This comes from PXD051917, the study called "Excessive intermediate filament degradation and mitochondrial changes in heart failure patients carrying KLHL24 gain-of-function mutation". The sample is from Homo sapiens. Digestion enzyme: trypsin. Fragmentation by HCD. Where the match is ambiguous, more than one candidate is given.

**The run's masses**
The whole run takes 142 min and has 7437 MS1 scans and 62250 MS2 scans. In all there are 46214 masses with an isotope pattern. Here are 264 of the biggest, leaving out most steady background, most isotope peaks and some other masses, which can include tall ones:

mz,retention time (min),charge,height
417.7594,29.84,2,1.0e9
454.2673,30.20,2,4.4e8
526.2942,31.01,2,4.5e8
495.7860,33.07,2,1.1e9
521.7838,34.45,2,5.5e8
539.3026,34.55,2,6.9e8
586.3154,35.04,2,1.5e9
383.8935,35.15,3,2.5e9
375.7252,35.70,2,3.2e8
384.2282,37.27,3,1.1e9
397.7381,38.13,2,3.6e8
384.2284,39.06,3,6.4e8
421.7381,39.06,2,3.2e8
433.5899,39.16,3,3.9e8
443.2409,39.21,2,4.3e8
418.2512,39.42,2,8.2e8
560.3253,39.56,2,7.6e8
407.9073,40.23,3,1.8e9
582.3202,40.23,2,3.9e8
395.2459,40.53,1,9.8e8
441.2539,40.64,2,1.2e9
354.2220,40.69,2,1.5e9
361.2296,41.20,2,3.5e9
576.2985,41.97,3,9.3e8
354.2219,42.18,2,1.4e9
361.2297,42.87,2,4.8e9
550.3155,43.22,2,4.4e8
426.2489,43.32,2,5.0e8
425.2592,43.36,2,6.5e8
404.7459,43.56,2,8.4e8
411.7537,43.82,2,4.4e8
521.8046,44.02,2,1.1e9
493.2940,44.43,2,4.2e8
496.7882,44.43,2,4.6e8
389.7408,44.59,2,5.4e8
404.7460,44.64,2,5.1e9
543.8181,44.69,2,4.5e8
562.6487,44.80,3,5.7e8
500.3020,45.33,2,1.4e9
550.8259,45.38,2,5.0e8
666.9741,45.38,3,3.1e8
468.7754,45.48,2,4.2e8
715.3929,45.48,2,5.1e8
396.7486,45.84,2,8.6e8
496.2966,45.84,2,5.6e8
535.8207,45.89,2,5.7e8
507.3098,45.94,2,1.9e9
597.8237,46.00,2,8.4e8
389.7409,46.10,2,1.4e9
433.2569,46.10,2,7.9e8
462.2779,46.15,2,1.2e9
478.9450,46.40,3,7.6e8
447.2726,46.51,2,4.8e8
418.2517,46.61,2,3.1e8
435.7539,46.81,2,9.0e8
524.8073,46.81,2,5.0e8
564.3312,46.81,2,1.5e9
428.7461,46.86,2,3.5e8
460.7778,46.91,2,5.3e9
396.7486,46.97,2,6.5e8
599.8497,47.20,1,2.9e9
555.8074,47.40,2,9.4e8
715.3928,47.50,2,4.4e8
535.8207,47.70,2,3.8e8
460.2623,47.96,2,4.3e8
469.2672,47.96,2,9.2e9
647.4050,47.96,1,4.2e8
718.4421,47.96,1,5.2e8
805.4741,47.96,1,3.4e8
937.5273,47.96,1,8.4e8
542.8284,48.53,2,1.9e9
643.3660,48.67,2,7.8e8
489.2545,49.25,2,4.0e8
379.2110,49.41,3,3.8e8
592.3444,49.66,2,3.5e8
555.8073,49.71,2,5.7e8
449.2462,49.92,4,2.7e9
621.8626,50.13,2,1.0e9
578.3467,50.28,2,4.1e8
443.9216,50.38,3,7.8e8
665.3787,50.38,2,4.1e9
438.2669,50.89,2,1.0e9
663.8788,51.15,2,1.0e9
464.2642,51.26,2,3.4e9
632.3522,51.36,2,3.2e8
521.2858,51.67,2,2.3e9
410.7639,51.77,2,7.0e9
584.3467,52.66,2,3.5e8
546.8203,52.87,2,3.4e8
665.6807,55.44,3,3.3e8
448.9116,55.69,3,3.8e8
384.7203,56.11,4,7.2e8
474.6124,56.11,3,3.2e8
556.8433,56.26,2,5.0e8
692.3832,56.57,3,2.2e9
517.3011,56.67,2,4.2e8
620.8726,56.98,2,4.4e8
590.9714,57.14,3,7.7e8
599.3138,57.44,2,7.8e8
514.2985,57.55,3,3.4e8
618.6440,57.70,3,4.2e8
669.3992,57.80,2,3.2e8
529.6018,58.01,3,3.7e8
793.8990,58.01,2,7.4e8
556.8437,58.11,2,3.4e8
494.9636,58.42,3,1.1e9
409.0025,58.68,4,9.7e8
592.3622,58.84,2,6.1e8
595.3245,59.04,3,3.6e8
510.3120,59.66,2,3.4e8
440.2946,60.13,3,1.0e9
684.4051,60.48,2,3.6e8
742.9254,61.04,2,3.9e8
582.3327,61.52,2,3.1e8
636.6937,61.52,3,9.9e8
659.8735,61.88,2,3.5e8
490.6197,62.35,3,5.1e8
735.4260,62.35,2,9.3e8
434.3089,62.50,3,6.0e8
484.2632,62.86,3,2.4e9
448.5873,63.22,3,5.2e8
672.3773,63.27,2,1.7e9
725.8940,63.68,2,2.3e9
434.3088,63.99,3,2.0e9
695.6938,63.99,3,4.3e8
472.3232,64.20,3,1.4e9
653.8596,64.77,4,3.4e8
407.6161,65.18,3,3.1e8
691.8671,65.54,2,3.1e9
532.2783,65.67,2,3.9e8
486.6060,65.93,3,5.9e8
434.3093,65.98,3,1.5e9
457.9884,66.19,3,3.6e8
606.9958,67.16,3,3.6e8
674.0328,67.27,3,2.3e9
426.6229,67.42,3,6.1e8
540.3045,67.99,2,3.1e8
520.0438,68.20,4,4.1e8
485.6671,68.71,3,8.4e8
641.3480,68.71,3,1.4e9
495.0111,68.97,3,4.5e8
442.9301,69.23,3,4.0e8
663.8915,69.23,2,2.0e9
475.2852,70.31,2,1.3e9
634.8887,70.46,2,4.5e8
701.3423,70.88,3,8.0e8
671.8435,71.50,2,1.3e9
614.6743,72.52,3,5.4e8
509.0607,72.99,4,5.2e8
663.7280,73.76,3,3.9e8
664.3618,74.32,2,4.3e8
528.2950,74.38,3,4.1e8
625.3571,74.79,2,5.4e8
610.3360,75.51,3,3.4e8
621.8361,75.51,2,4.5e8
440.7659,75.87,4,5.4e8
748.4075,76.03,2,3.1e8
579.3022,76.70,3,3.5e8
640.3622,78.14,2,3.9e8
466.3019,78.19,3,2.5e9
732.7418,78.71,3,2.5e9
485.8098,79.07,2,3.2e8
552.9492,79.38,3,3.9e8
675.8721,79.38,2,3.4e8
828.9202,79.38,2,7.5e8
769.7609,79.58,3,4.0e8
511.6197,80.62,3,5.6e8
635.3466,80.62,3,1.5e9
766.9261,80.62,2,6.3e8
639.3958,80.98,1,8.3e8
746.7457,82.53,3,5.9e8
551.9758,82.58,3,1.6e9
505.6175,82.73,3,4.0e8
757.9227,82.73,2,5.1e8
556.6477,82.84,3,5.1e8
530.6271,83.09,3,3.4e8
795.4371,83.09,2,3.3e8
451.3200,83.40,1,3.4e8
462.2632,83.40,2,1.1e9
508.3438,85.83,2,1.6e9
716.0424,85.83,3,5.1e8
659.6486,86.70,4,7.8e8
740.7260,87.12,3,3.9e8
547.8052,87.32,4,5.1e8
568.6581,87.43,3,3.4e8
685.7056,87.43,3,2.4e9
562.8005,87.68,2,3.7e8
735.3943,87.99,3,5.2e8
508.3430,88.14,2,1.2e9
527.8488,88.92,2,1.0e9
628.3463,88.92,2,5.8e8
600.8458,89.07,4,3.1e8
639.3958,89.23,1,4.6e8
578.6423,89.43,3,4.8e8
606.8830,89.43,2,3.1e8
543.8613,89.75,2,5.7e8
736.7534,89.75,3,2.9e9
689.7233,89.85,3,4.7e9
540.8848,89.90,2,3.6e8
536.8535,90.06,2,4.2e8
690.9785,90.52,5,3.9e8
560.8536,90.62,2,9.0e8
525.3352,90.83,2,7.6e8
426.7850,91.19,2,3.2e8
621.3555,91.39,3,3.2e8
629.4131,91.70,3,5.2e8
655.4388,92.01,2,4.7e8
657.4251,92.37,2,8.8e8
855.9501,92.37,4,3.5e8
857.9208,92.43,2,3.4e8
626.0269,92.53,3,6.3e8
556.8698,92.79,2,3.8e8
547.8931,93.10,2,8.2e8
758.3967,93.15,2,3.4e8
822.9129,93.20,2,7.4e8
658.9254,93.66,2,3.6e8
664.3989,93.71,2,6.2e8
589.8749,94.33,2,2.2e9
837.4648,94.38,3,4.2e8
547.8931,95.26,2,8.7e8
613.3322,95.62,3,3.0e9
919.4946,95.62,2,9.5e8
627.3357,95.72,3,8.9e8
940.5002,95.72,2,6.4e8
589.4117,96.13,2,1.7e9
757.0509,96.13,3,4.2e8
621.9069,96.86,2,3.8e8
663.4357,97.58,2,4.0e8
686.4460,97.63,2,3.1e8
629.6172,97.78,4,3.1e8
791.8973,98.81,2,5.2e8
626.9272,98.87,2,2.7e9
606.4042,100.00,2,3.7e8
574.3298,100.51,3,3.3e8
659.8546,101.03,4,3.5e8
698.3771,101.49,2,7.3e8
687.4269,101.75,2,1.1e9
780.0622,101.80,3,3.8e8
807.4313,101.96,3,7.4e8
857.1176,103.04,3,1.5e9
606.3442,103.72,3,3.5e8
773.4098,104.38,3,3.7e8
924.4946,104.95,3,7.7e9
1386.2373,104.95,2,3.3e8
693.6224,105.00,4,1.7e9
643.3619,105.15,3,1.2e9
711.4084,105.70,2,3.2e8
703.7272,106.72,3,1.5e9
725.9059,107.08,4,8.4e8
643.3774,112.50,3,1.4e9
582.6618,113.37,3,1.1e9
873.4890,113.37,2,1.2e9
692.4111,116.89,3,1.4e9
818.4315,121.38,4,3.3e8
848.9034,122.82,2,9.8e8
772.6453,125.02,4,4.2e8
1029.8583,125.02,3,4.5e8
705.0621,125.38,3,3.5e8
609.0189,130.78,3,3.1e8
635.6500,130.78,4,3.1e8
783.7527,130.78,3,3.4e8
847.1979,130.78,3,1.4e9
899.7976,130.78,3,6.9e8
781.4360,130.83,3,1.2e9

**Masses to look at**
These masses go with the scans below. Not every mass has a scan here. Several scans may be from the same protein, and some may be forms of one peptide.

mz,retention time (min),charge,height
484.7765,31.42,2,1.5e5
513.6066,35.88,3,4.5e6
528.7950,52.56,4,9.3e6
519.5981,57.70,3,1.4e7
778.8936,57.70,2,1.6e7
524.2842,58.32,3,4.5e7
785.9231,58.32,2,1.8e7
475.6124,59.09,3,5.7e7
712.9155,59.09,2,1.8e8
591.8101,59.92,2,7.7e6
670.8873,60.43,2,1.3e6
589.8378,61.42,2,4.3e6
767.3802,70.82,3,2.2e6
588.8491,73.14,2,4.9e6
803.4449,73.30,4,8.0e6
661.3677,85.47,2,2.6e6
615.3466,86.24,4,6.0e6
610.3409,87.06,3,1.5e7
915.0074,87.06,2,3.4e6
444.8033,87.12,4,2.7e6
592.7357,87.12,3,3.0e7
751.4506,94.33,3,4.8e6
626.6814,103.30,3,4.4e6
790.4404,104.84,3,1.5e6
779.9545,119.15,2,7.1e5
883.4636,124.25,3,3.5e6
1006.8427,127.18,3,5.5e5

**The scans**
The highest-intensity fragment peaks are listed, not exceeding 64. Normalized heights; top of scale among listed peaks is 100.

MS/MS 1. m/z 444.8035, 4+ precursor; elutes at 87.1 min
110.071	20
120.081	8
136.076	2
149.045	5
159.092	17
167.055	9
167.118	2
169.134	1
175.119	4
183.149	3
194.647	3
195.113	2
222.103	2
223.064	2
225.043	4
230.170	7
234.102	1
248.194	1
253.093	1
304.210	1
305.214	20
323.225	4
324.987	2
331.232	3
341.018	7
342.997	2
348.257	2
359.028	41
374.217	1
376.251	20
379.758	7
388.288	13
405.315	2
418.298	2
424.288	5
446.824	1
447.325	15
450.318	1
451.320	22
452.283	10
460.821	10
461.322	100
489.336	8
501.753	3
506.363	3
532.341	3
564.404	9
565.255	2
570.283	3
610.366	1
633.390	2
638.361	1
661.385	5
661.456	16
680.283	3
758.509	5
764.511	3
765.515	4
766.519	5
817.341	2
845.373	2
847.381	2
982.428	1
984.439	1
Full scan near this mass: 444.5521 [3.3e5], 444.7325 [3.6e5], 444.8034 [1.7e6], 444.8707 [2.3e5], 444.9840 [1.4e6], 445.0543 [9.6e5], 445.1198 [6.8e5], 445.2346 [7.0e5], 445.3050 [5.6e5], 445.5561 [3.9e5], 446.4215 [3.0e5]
Candidate sequences:
- (+304.21)-ALK(+304.21)PPPIK(+304.21)	99%
From: X-ray repair cross-complementing protein 6 (XRCC6, P12956)
Fragment matches: y(1) at 451.320, y(2) at 564.404, y(3) at 661.456, y(3)^2 at 331.232, y(4) at 758.509, y(4)^2 at 379.758, b(1) at 376.251, b(2) at 489.336, b(3)^2 at 461.322, a(1) at 348.257, PP-CO internal at 167.118, PP internal at 195.113, cleaved tag at 305.214

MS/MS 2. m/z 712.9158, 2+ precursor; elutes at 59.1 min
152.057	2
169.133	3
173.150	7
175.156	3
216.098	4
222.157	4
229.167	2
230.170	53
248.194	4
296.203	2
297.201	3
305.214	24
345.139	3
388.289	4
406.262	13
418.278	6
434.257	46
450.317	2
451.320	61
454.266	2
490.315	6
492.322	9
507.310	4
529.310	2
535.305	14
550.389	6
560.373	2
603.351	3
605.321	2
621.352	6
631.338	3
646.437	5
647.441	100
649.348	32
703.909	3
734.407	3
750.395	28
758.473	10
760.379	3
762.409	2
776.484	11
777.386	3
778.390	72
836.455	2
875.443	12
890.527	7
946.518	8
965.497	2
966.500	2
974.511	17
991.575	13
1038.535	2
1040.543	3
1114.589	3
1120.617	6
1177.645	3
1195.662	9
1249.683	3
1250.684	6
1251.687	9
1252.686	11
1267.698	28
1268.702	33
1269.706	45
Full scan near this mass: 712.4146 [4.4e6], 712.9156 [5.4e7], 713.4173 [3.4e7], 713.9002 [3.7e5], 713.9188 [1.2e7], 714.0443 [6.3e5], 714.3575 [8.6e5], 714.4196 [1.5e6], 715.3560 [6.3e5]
Candidate sequences:
- (+304.21)-ETNEPVK(+304.21)	99%
From: X-ray repair cross-complementing protein 6 (XRCC6, P12956)
Fragment matches: y(1) at 451.320, y(2) at 550.389, y(3) at 647.441, y(4) at 776.484, y(5) at 890.527, y(6) at 991.575, b(1) at 434.257, b(2) at 535.305, b(3) at 649.348, b(4) at 778.390, b(5) at 875.443, b(6) at 974.511, y(4)-H2O at 758.473, b(3)-H2O at 631.338, b(4)-H2O at 760.379, a(1) at 406.262, a(2) at 507.310, a(3) at 621.352, a(4) at 750.395, a(6) at 946.518, precursor-H2O^2 at 703.909, TN internal at 216.098, TNE internal at 345.139, cleaved tag at 305.214

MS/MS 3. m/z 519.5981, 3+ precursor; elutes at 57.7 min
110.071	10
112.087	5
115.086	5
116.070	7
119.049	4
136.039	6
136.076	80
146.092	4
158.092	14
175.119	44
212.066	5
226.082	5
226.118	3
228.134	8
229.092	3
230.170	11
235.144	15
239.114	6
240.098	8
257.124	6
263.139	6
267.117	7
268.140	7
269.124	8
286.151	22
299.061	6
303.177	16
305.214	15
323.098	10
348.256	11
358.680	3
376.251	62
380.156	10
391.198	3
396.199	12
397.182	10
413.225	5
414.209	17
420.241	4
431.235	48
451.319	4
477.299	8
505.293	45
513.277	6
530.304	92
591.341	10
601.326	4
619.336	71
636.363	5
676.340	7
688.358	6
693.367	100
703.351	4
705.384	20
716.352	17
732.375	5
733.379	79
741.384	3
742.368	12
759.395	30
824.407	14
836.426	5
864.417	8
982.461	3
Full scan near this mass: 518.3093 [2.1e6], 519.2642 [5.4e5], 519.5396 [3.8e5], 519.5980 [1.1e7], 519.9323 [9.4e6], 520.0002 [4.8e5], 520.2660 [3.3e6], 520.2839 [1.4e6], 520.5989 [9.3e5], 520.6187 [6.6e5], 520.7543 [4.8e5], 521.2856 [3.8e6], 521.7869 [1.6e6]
Candidate sequences:
- (+304.21)-AENNMYVQQR	99%
From: Coiled-coil domain-containing protein 80 (CCDC80, Q76M96)
Fragment matches: y(1) at 175.119, y(2) at 303.177, y(3) at 431.235, y(4) at 530.304, y(5) at 693.367, y(6) at 824.407, b(1) at 376.251, b(2) at 505.293, b(3) at 619.336, b(4) at 733.379, b(5) at 864.417, y(1)-NH3 at 158.092, y(2)-NH3 at 286.151, y(3)-H2O at 413.225, y(3)-NH3 at 414.209, y(4)-NH3 at 513.277, y(5)-NH3 at 676.340, b(3)-H2O at 601.326, b(4)-NH3 at 716.352, a(1) at 348.256, a(2) at 477.299, a(3) at 591.341, a(4) at 705.384, a(5) at 836.426, VQ internal at 228.134, NN internal at 229.092, YV-CO internal at 235.144, QQ internal at 257.124, YV internal at 263.139, YVQ internal at 391.198, immonium R-NH3 at 112.087, immonium Y at 136.076, cleaved tag at 305.214

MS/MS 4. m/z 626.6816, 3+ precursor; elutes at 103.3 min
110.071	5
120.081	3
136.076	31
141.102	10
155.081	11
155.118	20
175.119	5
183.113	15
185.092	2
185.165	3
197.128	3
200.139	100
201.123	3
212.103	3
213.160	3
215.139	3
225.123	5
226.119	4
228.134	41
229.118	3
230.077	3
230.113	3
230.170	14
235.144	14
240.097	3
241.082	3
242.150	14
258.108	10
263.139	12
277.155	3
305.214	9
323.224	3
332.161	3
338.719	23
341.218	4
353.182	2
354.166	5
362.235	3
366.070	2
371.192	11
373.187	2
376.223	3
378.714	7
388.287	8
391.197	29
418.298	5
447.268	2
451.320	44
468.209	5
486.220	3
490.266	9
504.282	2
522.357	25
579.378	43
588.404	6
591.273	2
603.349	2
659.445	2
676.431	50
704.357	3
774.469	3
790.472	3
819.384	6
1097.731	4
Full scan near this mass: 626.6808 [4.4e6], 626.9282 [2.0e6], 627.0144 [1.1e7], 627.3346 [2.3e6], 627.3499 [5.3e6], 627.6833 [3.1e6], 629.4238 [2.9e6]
Candidate sequences:
- NIYVLQELDNPGAK(+304.21)	99%
From: X-ray repair cross-complementing protein 6 (XRCC6, P12956)
Fragment matches: y(1) at 451.320, y(2) at 522.357, y(3) at 579.378, y(4) at 676.431, y(4)^2 at 338.719, y(5) at 790.472, b(2) at 228.134, b(3) at 391.197, b(4) at 490.266, b(5) at 603.349, b(3)-H2O at 373.187, a(2) at 200.139, PG internal at 155.081, VL-CO internal at 185.165, LD-CO internal at 201.123, NP internal at 212.103, VL internal at 213.160, PGA internal at 226.119, LD internal at 229.118, DN internal at 230.077, QE-CO internal at 230.113, YV-CO internal at 235.144, QE-H2O internal at 240.097, LQ internal at 242.150, QE internal at 258.108, YV internal at 263.139, IY internal at 277.155, VLQ internal at 341.218, LQE-H2O internal at 353.182, LQE internal at 371.192, IYV internal at 376.223, QELD internal at 486.220, YVLQ internal at 504.282, immonium Y at 136.076, cleaved tag at 305.214

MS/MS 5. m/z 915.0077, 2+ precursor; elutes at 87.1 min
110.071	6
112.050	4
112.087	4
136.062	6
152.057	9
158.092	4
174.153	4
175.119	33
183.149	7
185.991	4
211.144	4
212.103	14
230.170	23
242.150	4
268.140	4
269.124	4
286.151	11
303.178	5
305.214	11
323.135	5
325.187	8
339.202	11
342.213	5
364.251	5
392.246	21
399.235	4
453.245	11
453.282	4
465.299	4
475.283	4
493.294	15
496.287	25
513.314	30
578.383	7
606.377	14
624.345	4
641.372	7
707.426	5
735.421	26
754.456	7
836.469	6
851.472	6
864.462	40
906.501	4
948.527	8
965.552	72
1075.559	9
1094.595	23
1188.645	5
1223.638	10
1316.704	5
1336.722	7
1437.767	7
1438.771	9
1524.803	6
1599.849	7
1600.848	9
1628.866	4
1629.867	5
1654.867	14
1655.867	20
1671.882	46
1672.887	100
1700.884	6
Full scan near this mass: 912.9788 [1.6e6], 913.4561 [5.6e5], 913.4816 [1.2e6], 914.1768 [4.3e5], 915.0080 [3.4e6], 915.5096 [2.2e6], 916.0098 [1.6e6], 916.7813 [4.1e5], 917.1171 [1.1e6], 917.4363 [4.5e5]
Candidate sequences:
- (+304.21)-STLEEPNLQPLQR	99%
From: Coiled-coil domain-containing protein 80 (CCDC80, Q76M96)
Fragment matches: y(1) at 175.119, y(2) at 303.178, y(4) at 513.314, y(5) at 641.372, y(6) at 754.456, y(8) at 965.552, y(9) at 1094.595, y(10) at 1223.638, y(11) at 1336.722, y(12) at 1437.767, b(1) at 392.246, b(2) at 493.294, b(3) at 606.377, b(4) at 735.421, b(5) at 864.462, b(7) at 1075.559, b(8) at 1188.645, b(9) at 1316.704, y(1)-NH3 at 158.092, y(2)-NH3 at 286.151, y(3)-NH3 at 399.235, y(4)-NH3 at 496.287, y(5)-NH3 at 624.345, y(7)-NH3 at 851.472, y(8)-NH3 at 948.527, b(2)-H2O at 475.283, a(1) at 364.251, a(2) at 465.299, a(3) at 578.383, a(4) at 707.426, a(5) at 836.469, precursor-NH3^2 at 906.501, PL-CO internal at 183.149, PL internal at 211.144, PN internal at 212.103, LQ internal at 242.150, PNL internal at 325.187, LQP internal at 339.202, PNLQ internal at 453.245, immonium R-NH3 at 112.087, cleaved tag at 305.214, y(12) 13C at 1438.771

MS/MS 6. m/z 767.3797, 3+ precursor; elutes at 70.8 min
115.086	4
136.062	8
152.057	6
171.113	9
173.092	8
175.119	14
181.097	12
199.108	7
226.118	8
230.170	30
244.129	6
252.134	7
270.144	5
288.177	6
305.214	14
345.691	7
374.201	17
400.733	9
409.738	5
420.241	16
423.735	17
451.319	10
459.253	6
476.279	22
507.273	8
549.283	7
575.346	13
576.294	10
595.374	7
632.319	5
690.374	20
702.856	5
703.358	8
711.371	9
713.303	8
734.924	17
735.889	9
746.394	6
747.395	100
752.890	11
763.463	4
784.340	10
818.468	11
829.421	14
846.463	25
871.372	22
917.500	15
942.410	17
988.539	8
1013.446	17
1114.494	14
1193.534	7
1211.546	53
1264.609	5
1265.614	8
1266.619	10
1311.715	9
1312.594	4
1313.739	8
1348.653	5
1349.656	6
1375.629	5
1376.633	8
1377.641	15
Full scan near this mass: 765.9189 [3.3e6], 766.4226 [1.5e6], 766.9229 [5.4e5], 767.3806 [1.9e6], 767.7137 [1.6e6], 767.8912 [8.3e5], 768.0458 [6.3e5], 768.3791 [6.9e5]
Candidate sequences:
- (+304.21)-GNVDGVAATPTAASASC(+57.02)QYR	99%
From: Protein ARV1 (ARV1, Q9H2C2)
Fragment matches: y(1) at 175.119, y(5) at 713.303, y(6) at 784.340, y(7) at 871.372, y(8) at 942.410, y(9) at 1013.446, y(10) at 1114.494, y(11) at 1211.546, y(12) at 1312.594, b(2) at 476.279, b(3) at 575.346, b(4) at 690.374, b(5) at 747.395, b(6) at 846.463, b(7) at 917.500, b(8) at 988.539, y(11)-H2O at 1193.534, b(2)-NH3 at 459.253, a(6) at 818.468, VA internal at 171.113, AT internal at 173.092, TP-H2O internal at 181.097, TP internal at 199.108, AAT-H2O internal at 226.118, AAT internal at 244.129, ATP-H2O internal at 252.134, ATP internal at 270.144, cleaved tag at 305.214

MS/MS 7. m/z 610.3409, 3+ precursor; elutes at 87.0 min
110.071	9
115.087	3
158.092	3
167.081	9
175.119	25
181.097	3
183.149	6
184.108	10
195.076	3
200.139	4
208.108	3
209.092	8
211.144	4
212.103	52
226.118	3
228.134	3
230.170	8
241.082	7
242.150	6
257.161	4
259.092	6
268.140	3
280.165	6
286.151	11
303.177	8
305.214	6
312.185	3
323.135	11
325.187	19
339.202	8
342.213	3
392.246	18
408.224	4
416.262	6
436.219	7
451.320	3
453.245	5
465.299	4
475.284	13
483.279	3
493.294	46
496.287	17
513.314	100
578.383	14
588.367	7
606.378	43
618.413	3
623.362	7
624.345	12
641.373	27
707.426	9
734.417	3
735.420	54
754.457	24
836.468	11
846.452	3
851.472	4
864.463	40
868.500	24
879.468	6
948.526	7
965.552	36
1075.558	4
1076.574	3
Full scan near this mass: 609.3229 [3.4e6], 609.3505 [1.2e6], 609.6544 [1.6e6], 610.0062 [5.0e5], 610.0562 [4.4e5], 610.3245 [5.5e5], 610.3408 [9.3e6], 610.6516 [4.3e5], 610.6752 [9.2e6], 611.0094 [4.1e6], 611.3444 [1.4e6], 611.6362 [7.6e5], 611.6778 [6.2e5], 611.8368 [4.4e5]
Same neutral mass as scan 5, in a different charge state and at about the same time. Recurring here: scan 5's b(5), b(7), y(1), y(2), y(4), y(5), y(6) and y(8).
Candidate sequences:
- (+304.21)-STLEEPNLQPLQR	99%
From: Coiled-coil domain-containing protein 80 (CCDC80, Q76M96)
Fragment matches: y(1) at 175.119, y(2) at 303.177, y(3) at 416.262, y(4) at 513.314, y(4)^2 at 257.161, y(5) at 641.373, y(6) at 754.457, y(7) at 868.500, y(8) at 965.552, y(8)^2 at 483.279, b(1) at 392.246, b(2) at 493.294, b(3) at 606.378, b(4) at 735.420, b(5) at 864.463, b(7) at 1075.558, y(1)-NH3 at 158.092, y(2)-NH3 at 286.151, y(4)-NH3 at 496.287, y(5)-NH3 at 624.345, y(7)-NH3 at 851.472, y(8)-NH3 at 948.526, y(9)-H2O at 1076.574, b(2)-H2O at 475.284, b(3)-H2O at 588.367, b(5)-H2O at 846.452, a(2) at 465.299, a(3) at 578.383, a(4) at 707.426, a(5) at 836.468, PL-CO internal at 183.149, PN-CO internal at 184.108, NL-CO internal at 200.139, PL internal at 211.144, PN internal at 212.103, QP internal at 226.118, NL internal at 228.134, EE-H2O internal at 241.082, LQ internal at 242.150, EE internal at 259.092, PNL internal at 325.187, LQP internal at 339.202, PNLQ internal at 453.245, cleaved tag at 305.214

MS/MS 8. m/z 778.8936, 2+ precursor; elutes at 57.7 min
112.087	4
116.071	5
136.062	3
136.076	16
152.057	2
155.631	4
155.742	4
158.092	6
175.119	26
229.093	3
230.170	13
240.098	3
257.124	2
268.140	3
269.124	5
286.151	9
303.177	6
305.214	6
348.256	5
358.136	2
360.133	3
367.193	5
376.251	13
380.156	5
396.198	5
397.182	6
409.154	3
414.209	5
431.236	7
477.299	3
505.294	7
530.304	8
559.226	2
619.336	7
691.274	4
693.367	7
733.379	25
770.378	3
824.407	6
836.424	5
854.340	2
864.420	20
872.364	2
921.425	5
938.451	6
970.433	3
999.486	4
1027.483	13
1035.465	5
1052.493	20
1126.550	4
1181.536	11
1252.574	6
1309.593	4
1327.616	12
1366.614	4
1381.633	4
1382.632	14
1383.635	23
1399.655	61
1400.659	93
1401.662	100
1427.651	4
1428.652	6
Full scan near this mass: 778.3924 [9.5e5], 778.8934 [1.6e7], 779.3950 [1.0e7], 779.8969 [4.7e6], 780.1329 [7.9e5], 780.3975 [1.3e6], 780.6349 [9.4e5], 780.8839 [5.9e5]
The same neutral mass as scan 3, at another charge and at about the same time. Recurring here: scan 3's b(4), b(5), y(1), y(2), y(3), y(4), y(5) and y(6).
Candidate sequences:
- (+304.21)-AENNMYVQQR	99%
From: Coiled-coil domain-containing protein 80 (CCDC80, Q76M96)
Fragment matches: y(1) at 175.119, y(2) at 303.177, y(3) at 431.236, y(4) at 530.304, y(5) at 693.367, y(6) at 824.407, y(7) at 938.451, y(8) at 1052.493, y(9) at 1181.536, b(1) at 376.251, b(2) at 505.294, b(3) at 619.336, b(4) at 733.379, b(5) at 864.420, b(6) at 1027.483, b(7) at 1126.550, y(1)-NH3 at 158.092, y(2)-NH3 at 286.151, y(3)-NH3 at 414.209, y(7)-NH3 at 921.425, y(8)-NH3 at 1035.465, a(1) at 348.256, a(2) at 477.299, a(5) at 836.424, a(6) at 999.486, precursor-NH3^2 at 770.378, ENN internal at 358.136, NNM internal at 360.133, NMY internal at 409.154, immonium R-NH3 at 112.087, immonium Y at 136.076, cleaved tag at 305.214

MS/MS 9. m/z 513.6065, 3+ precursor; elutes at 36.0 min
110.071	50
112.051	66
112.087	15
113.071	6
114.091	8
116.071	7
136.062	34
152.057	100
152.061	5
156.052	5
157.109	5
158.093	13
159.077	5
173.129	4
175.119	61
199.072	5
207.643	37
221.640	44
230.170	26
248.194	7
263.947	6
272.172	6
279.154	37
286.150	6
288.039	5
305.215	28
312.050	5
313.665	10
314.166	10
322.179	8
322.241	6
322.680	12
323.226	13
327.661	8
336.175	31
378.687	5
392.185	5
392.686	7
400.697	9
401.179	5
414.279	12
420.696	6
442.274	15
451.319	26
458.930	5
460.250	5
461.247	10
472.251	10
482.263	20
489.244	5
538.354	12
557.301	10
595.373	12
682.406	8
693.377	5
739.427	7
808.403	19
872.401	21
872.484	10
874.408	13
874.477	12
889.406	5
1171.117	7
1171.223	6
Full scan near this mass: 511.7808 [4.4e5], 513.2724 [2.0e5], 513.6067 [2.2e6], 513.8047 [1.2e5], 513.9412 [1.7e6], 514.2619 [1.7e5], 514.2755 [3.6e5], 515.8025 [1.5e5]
Candidate sequences:
- (+304.21)-HDNEGSGSK(+304.21)	99%
From: X-ray repair cross-complementing protein 6 (XRCC6, P12956)
Fragment matches: y(1) at 451.319, y(2) at 538.354, y(3) at 595.373, y(4) at 682.406, y(5) at 739.427, b(1) at 442.274, b(1)^2 at 221.640, b(2) at 557.301, b(2)^2 at 279.154, b(3)^2 at 336.175, b(4)^2 at 400.697, b(3)-NH3^2 at 327.661, b(4)-NH3^2 at 392.185, b(5)-NH3^2 at 420.696, a(1) at 414.279, immonium H at 110.071, cleaved tag at 305.215

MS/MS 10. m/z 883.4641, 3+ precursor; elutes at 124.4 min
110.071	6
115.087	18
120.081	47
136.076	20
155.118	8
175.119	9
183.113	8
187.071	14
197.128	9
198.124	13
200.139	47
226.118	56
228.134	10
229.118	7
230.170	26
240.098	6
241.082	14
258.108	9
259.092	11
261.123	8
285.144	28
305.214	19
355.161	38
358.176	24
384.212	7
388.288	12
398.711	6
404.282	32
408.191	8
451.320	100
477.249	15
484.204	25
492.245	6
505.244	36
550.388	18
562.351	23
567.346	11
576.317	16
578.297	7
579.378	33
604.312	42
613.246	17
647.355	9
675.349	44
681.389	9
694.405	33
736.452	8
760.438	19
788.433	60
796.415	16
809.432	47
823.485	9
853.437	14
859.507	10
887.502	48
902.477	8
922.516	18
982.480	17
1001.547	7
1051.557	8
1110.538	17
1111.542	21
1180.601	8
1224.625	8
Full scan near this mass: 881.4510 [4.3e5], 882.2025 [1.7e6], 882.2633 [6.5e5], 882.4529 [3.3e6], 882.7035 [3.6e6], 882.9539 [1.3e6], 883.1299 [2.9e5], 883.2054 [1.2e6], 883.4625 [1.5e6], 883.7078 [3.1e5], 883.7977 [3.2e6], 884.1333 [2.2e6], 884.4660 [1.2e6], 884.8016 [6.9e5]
Candidate sequences:
- NIPPYFVALVPQEEELDDQK(+304.21)	90%
From: X-ray repair cross-complementing protein 6 (XRCC6, P12956)
Fragment matches: y(1) at 451.320, y(2) at 579.378, y(3) at 694.405, y(4) at 809.432, y(5) at 922.516, y(6) at 1051.557, y(7) at 1180.601, b(2) at 228.134, b(8) at 902.477, y(2)-NH3 at 562.351, a(2) at 200.139, PQE internal at 355.161, PPY internal at 358.176, PYF internal at 408.191, PQEE internal at 484.204, PPYF internal at 505.244, PYFVA internal at 578.297, PPYFV internal at 604.312, PQEEE internal at 613.246, PPYFVA internal at 675.349, immonium F at 120.081, immonium Y at 136.076, cleaved tag at 305.214

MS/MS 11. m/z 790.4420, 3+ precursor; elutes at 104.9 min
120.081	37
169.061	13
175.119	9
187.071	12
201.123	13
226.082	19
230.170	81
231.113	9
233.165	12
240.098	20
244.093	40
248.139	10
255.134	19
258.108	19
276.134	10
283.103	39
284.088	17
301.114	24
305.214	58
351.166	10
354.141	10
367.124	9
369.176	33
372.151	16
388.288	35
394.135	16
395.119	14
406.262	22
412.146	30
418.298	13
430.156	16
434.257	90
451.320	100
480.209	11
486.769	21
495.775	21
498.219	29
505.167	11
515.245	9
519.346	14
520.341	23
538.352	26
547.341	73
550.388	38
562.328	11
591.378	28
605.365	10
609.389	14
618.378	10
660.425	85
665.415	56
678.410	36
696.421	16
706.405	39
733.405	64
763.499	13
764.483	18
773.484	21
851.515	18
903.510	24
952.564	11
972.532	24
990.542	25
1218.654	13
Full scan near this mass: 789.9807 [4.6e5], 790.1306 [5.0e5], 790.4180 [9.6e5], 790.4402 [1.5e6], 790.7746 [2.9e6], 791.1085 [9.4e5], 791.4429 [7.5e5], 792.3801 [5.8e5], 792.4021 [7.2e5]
Candidate sequences:
- (+304.21)-ELIENSLDAGATSVDVK(+304.21)	99%
From: PMS1 protein homolog 1 (PMS1, P54277)
Fragment matches: y(1) at 451.320, y(2) at 550.388, y(3) at 665.415, y(4) at 764.483, y(5) at 851.515, y(6) at 952.564, b(1) at 434.257, b(2) at 547.341, b(3) at 660.425, b(5) at 903.510, b(6) at 990.542, b(8) at 1218.654, b(6)-H2O at 972.532, a(1) at 406.262, a(2) at 519.346, DAG internal at 244.093, cleaved tag at 305.214

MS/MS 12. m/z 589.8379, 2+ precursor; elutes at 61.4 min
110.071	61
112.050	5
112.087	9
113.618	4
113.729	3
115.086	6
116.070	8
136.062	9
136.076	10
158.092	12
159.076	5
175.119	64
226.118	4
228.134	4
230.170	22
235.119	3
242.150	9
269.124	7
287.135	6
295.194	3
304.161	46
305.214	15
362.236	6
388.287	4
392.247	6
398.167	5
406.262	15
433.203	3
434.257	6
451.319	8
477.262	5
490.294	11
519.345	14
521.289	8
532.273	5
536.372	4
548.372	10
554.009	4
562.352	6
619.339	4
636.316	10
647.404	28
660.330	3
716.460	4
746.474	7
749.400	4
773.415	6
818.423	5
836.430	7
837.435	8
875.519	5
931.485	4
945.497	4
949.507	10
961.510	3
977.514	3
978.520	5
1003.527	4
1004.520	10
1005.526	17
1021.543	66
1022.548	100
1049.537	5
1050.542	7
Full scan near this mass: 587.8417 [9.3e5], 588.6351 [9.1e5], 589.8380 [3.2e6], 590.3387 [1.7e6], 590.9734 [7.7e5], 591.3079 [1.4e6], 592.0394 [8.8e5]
Candidate sequences:
- (+304.21)-TLQVEER	99%
From: Coiled-coil domain-containing protein 80 (CCDC80, Q76M96)
Fragment matches: y(1) at 175.119, y(2) at 304.161, y(3) at 433.203, y(4) at 532.273, y(5) at 660.330, y(6) at 773.415, b(1) at 406.262, b(2) at 519.345, b(3) at 647.404, b(4) at 746.474, b(5) at 875.519, y(1)-NH3 at 158.092, y(2)-NH3 at 287.135, immonium R-NH3 at 112.087, cleaved tag at 305.214

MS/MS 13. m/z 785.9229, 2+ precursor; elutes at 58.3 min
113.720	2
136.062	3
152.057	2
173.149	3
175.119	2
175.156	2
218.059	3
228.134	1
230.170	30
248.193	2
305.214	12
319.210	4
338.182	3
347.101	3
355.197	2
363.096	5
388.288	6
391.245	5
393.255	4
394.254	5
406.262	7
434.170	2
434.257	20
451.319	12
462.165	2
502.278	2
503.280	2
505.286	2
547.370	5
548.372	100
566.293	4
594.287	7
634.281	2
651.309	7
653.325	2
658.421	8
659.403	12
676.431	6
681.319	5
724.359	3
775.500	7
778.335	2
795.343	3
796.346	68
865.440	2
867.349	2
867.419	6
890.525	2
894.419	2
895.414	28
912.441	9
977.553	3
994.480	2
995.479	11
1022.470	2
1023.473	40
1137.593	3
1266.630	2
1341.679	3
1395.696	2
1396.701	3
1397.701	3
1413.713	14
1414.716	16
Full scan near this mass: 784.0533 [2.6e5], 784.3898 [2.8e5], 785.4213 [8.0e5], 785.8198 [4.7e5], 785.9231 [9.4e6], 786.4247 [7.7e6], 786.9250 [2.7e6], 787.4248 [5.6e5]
Candidate sequences:
- (+304.21)-EC(+57.02)SDVQPK(+304.21)	99%
From: NADH dehydrogenase [ubiquinone] 1 alpha subcomplex subunit 2 (NDUFA2, O43678)
Fragment matches: y(1) at 451.319, y(2) at 548.372, y(3) at 676.431, y(4) at 775.500, y(5) at 890.525, y(6) at 977.553, y(7) at 1137.593, b(1) at 434.257, b(2) at 594.287, b(3) at 681.319, b(4) at 796.346, b(5) at 895.414, b(6) at 1023.473, y(3)-H2O at 658.421, y(3)-NH3 at 659.403, b(4)-H2O at 778.335, a(1) at 406.262, a(2) at 566.293, a(3) at 653.325, a(5) at 867.419, a(6) at 995.479, VQ internal at 228.134, C(+57.02)SD internal at 363.096, C(+57.02)SDV internal at 462.165, cleaved tag at 305.214

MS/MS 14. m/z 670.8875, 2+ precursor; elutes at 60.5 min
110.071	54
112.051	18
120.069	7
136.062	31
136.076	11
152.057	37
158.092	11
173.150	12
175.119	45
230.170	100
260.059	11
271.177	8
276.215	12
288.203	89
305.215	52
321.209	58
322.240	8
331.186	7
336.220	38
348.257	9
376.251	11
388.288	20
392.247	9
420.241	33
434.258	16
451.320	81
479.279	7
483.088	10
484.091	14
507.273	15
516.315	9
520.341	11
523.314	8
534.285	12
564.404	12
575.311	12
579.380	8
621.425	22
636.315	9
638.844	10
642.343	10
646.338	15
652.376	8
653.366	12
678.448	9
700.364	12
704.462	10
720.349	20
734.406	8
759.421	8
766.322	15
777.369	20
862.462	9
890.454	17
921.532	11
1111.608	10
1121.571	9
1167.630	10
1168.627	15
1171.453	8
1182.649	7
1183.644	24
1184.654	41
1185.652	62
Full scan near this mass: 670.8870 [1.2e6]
Candidate sequences:
- (+304.21)-DNGEGIK(+304.21)	99%
From: PMS1 protein homolog 1 (PMS1, P54277)
Fragment matches: y(1) at 451.320, y(2) at 564.404, y(3) at 621.425, y(6) at 921.532, b(1) at 420.241, b(2) at 534.285, b(4) at 720.349, b(5) at 777.369, b(6) at 890.454, a(1) at 392.247, a(6) at 862.462, cleaved tag at 305.215

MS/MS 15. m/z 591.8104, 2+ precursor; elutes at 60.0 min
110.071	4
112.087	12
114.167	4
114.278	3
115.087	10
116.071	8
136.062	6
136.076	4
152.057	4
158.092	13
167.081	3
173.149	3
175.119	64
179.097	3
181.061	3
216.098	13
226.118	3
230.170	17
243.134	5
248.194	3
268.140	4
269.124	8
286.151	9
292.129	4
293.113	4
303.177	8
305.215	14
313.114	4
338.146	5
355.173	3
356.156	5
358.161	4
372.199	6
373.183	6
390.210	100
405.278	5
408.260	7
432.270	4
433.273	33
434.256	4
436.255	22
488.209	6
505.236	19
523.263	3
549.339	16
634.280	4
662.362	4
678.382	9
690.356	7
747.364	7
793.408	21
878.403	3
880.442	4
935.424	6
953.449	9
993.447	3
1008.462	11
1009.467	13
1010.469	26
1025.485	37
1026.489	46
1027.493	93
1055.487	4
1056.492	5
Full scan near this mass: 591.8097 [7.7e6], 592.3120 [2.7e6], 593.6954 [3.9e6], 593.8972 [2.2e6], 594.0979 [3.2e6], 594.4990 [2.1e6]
Candidate sequences:
- (+304.21)-MLEDSQR	99%
From: Pyridoxal-dependent decarboxylase domain-containing protein 1 (PDXDC1, Q6P996) (or a close relative)
Fragment matches: y(1) at 175.119, y(2) at 303.177, y(3) at 390.210, y(4) at 505.236, y(5) at 634.280, y(6) at 747.364, b(1) at 436.255, b(2) at 549.339, b(3) at 678.382, b(4) at 793.408, b(5) at 880.442, y(1)-NH3 at 158.092, y(2)-NH3 at 286.151, y(3)-H2O at 372.199, y(3)-NH3 at 373.183, y(4)-NH3 at 488.209, a(1) at 408.260, SQ internal at 216.098, LE internal at 243.134, LED internal at 358.161, immonium R-NH3 at 112.087, cleaved tag at 305.215

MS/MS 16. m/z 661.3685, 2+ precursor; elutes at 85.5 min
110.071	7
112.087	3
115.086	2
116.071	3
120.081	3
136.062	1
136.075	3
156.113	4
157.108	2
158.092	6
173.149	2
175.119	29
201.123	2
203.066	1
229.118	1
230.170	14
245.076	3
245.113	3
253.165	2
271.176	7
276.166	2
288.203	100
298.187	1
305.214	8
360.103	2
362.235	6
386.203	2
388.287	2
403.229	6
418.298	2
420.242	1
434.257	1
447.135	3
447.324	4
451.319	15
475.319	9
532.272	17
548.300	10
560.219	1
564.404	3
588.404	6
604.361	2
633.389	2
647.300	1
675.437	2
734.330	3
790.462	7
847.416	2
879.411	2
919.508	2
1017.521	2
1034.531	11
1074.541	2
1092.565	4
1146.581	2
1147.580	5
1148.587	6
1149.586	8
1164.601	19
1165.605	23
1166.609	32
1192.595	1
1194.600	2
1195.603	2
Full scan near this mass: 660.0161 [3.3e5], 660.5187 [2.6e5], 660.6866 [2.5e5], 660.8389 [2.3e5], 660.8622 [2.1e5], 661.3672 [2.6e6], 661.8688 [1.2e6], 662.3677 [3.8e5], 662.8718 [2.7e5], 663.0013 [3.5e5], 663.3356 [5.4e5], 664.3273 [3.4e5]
Candidate sequences:
- (+304.21)-GLLSDEDLR	99%
From: DnaJ homolog subfamily C member 30, mitochondrial (DNAJC30, Q96LL9)
Fragment matches: y(1) at 175.119, y(2) at 288.203, y(3) at 403.229, y(4) at 532.272, y(5) at 647.300, y(6) at 734.330, y(7) at 847.416, b(1) at 362.235, b(2) at 475.319, b(3) at 588.404, b(4) at 675.437, b(5) at 790.462, b(6) at 919.508, b(7) at 1034.531, y(1)-H2O at 157.108, y(1)-NH3 at 158.092, y(2)-NH3 at 271.176, y(3)-NH3 at 386.203, a(2) at 447.324, LS internal at 201.123, SD internal at 203.066, DL internal at 229.118, DE internal at 245.076, DED internal at 360.103, SDED internal at 447.135, immonium R-NH3 at 112.087, cleaved tag at 305.214

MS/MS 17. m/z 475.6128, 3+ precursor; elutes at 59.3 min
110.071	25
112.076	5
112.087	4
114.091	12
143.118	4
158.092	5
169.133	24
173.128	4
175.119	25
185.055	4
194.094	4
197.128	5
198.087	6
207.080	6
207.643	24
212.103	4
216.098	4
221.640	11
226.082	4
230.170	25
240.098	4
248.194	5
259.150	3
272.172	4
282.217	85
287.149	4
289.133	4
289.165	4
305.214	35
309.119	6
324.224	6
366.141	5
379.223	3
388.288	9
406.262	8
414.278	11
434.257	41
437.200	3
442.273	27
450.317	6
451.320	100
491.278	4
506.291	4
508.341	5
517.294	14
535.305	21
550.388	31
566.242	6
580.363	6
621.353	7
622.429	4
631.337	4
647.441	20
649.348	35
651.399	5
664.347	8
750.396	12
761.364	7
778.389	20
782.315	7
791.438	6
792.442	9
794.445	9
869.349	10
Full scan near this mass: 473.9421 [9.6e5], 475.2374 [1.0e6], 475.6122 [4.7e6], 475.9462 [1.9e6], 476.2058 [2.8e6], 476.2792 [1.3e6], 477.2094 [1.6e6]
The same neutral mass as scan 2, at another charge and at about the same time. Recurring here: that scan's b(1), b(2), b(3), b(4), y(1), y(2) and y(3).
Candidate sequences:
- (+304.21)-ETNEPVK(+304.21)	98%
From: X-ray repair cross-complementing protein 6 (XRCC6, P12956)
Fragment matches: y(1) at 451.320, y(2) at 550.388, y(3) at 647.441, y(3)^2 at 324.224, b(1) at 434.257, b(2) at 535.305, b(3) at 649.348, b(4) at 778.389, b(2)-H2O at 517.294, b(3)-H2O at 631.337, b(4)-NH3 at 761.364, a(1) at 406.262, a(3) at 621.353, a(4) at 750.396, cleaved tag at 305.214

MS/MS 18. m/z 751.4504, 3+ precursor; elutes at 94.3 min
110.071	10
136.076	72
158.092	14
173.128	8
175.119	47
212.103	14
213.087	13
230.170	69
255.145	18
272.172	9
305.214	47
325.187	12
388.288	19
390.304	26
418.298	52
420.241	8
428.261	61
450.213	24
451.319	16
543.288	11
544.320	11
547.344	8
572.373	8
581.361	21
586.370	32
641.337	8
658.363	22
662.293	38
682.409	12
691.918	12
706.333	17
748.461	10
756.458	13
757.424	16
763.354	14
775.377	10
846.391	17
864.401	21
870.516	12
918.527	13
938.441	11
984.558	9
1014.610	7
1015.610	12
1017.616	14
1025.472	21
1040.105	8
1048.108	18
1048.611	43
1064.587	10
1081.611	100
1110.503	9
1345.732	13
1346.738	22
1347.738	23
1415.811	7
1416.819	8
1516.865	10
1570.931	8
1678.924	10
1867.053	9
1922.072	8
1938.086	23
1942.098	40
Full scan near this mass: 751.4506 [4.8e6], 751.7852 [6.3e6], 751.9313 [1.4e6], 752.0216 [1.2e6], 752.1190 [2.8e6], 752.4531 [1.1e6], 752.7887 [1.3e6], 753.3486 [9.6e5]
Candidate sequences:
- (+304.21)-LYTGK(+304.21)PNLVNGLQAR	99%
From: Ergosterol biosynthetic protein 28 homolog (ERG28, Q9UKR5)
Fragment matches: y(1) at 175.119, y(5) at 544.320, y(6) at 658.363, y(7) at 757.424, y(8) at 870.516, y(9) at 984.558, y(10) at 1081.611, y(12) at 1570.931, b(1) at 418.298, b(2) at 581.361, b(3) at 682.409, b(5)^2 at 586.370, b(7)^2 at 691.918, b(8)^2 at 748.461, y(1)-NH3 at 158.092, y(6)-NH3 at 641.337, y(10)-NH3 at 1064.587, a(1) at 390.304, PNL internal at 325.187, immonium Y at 136.076, cleaved tag at 305.214
Probable second peptide in the scan: (+304.21)-DNGDGTYTVSYLPDMSGR, charge 3, m/z 751.35; its peaks: y(4) at 450.213, y(6) at 662.293, b(4) at 706.333, b(5) at 763.354, y(7) at 775.377, b(6) at 864.401, y(8) at 938.441, y(9) at 1025.472

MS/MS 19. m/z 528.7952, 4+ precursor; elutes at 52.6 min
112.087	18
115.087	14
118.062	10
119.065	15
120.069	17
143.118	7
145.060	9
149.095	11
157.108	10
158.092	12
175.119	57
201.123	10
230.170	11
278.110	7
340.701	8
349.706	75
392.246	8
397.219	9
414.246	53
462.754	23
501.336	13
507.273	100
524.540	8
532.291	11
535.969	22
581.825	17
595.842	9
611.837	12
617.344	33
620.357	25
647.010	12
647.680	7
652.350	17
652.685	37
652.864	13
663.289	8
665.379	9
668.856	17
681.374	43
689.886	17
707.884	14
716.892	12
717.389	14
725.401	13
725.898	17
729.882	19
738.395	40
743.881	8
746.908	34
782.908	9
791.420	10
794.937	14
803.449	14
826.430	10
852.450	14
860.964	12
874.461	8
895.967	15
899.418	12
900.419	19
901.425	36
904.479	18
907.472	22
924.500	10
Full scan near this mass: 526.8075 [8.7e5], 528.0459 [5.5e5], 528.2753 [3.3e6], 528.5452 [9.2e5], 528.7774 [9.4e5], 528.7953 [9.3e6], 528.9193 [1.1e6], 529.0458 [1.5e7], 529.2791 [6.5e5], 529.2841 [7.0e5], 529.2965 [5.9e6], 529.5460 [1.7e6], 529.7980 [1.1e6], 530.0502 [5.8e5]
Candidate sequences:
- (+304.21)-SDINGAAVRPEQRPAAR	99%
From: Coiled-coil domain-containing protein 80 (CCDC80, Q76M96)
Fragment matches: y(1) at 175.119, y(4) at 414.246, y(6)^2 at 349.706, y(8) at 924.500, y(8)^2 at 462.754, y(13)^2 at 689.886, y(14)^2 at 746.908, y(15)^2 at 803.449, y(15)^3 at 535.969, y(16)^2 at 860.964, b(1) at 392.246, b(2) at 507.273, b(3) at 620.357, b(5) at 791.420, b(11)^2 at 707.884, y(1)-H2O at 157.108, y(1)-NH3 at 158.092, y(4)-NH3 at 397.219, y(6)-NH3 at 681.374, y(8)-NH3 at 907.472, y(9)-NH3^2 at 532.291, y(10)-NH3^2 at 581.825, y(11)-NH3^2 at 617.344, y(12)-NH3^2 at 652.864, y(14)-NH3^2 at 738.395, y(15)-NH3^2 at 794.937, y(16)-NH3^2 at 852.450, precursor-NH3^4 at 524.540, immonium R-NH3 at 112.087

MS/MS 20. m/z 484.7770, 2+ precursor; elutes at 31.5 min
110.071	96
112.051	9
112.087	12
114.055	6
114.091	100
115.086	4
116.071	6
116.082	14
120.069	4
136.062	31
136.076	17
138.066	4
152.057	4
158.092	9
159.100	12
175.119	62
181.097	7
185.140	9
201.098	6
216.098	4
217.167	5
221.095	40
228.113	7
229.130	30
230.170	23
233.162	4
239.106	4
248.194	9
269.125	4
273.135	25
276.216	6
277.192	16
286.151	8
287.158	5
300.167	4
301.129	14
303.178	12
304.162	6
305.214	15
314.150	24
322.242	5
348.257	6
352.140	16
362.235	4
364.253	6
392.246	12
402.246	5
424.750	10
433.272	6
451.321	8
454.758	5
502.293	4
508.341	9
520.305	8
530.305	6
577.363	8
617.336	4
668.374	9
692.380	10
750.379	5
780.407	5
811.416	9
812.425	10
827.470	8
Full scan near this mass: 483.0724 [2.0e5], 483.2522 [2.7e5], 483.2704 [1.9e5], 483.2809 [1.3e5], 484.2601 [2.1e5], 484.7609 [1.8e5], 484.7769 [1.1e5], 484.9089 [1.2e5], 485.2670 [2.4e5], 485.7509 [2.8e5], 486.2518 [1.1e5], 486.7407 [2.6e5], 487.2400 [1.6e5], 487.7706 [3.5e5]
Candidate sequences: none found

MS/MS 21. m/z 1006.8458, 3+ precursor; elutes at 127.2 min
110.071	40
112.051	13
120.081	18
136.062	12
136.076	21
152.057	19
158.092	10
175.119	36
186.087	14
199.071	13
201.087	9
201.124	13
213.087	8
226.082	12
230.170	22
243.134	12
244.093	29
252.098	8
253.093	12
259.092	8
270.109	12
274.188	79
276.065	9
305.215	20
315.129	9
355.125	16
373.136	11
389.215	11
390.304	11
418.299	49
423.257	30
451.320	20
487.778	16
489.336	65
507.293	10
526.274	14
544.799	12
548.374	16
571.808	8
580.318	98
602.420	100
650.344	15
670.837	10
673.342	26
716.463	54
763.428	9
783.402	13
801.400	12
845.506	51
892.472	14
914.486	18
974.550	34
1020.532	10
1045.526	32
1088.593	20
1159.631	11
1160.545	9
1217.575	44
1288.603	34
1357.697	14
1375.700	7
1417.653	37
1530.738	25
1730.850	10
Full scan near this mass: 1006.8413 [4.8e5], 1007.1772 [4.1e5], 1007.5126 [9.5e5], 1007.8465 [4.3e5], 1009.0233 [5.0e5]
Candidate sequences:
- (+304.21)-IAINEENAESLLEAGDMLQFHDVR	99%
From: Kelch-like protein 25 (KLHL25, Q9H0H3)
Fragment matches: y(1) at 175.119, y(2) at 274.188, y(3) at 389.215, y(4) at 526.274, y(5) at 673.342, y(6) at 801.400, y(7) at 914.486, y(8) at 1045.526, y(9) at 1160.545, y(10) at 1217.575, y(11) at 1288.603, y(12) at 1417.653, y(13) at 1530.738, y(15) at 1730.850, b(1) at 418.299, b(2) at 489.336, b(3) at 602.420, b(4) at 716.463, b(5) at 845.506, b(6) at 974.550, b(7) at 1088.593, b(8) at 1159.631, b(10) at 1375.700, y(1)-NH3 at 158.092, b(10)-H2O at 1357.697, a(1) at 390.304, NA internal at 186.087, AE internal at 201.087, SL internal at 201.124, NE-H2O internal at 226.082, LE internal at 243.134, NE internal at 244.093, HD internal at 253.093, EE internal at 259.092, ENA internal at 315.129, NEE-H2O internal at 355.125, NEE internal at 373.136, immonium H at 110.071, immonium F at 120.081, cleaved tag at 305.215

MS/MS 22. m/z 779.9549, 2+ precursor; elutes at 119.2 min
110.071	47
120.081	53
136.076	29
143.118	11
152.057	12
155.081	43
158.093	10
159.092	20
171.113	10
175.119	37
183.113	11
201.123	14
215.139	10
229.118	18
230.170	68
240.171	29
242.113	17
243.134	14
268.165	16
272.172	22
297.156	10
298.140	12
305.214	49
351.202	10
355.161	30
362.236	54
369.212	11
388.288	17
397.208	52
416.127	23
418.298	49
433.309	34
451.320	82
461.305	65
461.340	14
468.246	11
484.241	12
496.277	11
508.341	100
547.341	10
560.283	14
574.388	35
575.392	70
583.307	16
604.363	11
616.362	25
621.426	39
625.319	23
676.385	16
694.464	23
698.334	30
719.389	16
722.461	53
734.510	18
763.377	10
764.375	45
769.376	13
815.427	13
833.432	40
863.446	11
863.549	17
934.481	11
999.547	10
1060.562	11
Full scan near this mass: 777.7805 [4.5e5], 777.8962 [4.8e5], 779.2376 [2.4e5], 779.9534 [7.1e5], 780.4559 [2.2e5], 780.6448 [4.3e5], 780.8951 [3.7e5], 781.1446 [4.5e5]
Candidate sequences:
- (+42.01)-ASPGIEVELLGK(+304.21)	99%
From: Up-regulator of cell proliferation (URGCP, Q8TCY9)
Fragment matches: y(1) at 451.320, y(2) at 508.341, y(3) at 621.426, y(4) at 734.510, y(5) at 863.549, b(3) at 298.140, b(4) at 355.161, b(5) at 468.246, y(1)-H2O at 433.309, cleaved tag at 305.214

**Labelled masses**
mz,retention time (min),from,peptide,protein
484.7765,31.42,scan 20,unassigned,-
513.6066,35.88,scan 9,(+304.21)-HDNEGSGSK(+304.21),XRCC6
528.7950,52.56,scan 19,(+304.21)-SDINGAAVRPEQRPAAR,CCDC80
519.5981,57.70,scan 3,(+304.21)-AENNMYVQQR,CCDC80
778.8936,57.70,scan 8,(+304.21)-AENNMYVQQR,CCDC80
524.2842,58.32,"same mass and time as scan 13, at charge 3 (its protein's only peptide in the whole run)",(+304.21)-EC(+57.02)SDVQPK(+304.21),NDUFA2 (rests on one peptide)
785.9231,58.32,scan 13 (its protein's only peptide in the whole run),(+304.21)-EC(+57.02)SDVQPK(+304.21),NDUFA2 (rests on one peptide)
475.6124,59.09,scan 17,(+304.21)-ETNEPVK(+304.21),XRCC6
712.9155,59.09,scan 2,(+304.21)-ETNEPVK(+304.21),XRCC6
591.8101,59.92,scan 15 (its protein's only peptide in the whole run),(+304.21)-MLEDSQR,PDXDC1 (or a close relative) (rests on one peptide)
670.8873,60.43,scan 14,(+304.21)-DNGEGIK(+304.21),PMS1
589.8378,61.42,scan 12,(+304.21)-TLQVEER,CCDC80
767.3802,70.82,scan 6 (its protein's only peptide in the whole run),(+304.21)-GNVDGVAATPTAASASC(+57.02)QYR,ARV1 (rests on one peptide)
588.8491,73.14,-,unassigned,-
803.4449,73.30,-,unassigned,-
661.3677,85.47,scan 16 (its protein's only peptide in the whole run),(+304.21)-GLLSDEDLR,DNAJC30 (rests on one peptide)
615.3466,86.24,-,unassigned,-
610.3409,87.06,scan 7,(+304.21)-STLEEPNLQPLQR,CCDC80
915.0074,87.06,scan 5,(+304.21)-STLEEPNLQPLQR,CCDC80
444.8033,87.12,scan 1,(+304.21)-ALK(+304.21)PPPIK(+304.21),XRCC6
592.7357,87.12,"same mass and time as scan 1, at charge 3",(+304.21)-ALK(+304.21)PPPIK(+304.21),XRCC6
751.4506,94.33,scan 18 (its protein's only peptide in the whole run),(+304.21)-LYTGK(+304.21)PNLVNGLQAR,ERG28 (rests on one peptide)
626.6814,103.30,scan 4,NIYVLQELDNPGAK(+304.21),XRCC6
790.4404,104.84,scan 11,(+304.21)-ELIENSLDAGATSVDVK(+304.21),PMS1
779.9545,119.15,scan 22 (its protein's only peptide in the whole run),(+42.01)-ASPGIEVELLGK(+304.21),URGCP (rests on one peptide)
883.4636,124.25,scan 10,NIPPYFVALVPQEEELDDQK(+304.21),XRCC6
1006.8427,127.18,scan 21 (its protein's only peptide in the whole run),(+304.21)-IAINEENAESLLEAGDMLQFHDVR,KLHL25 (rests on one peptide)

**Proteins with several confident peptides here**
- Scans 1, 2, 4, 9, 10 and 17: 5 peptides of X-ray repair cross-complementing protein 6 (XRCC6, P12956). These scans cover residues 101-114, 280-287, 291-297, 405-424 and 545-553 of its 609 residues.
- Scans 3, 5, 7, 8, 12 and 19: 4 peptides of Coiled-coil domain-containing protein 80 (CCDC80, Q76M96). These scans cover residues 64-76, 95-111, 241-247 and 633-642 of its 950 residues.
- Scans 11 and 14: 2 peptides of PMS1 protein homolog 1 (PMS1, P54277). These scans cover residues 27-43 and 56-62 of its 932 residues.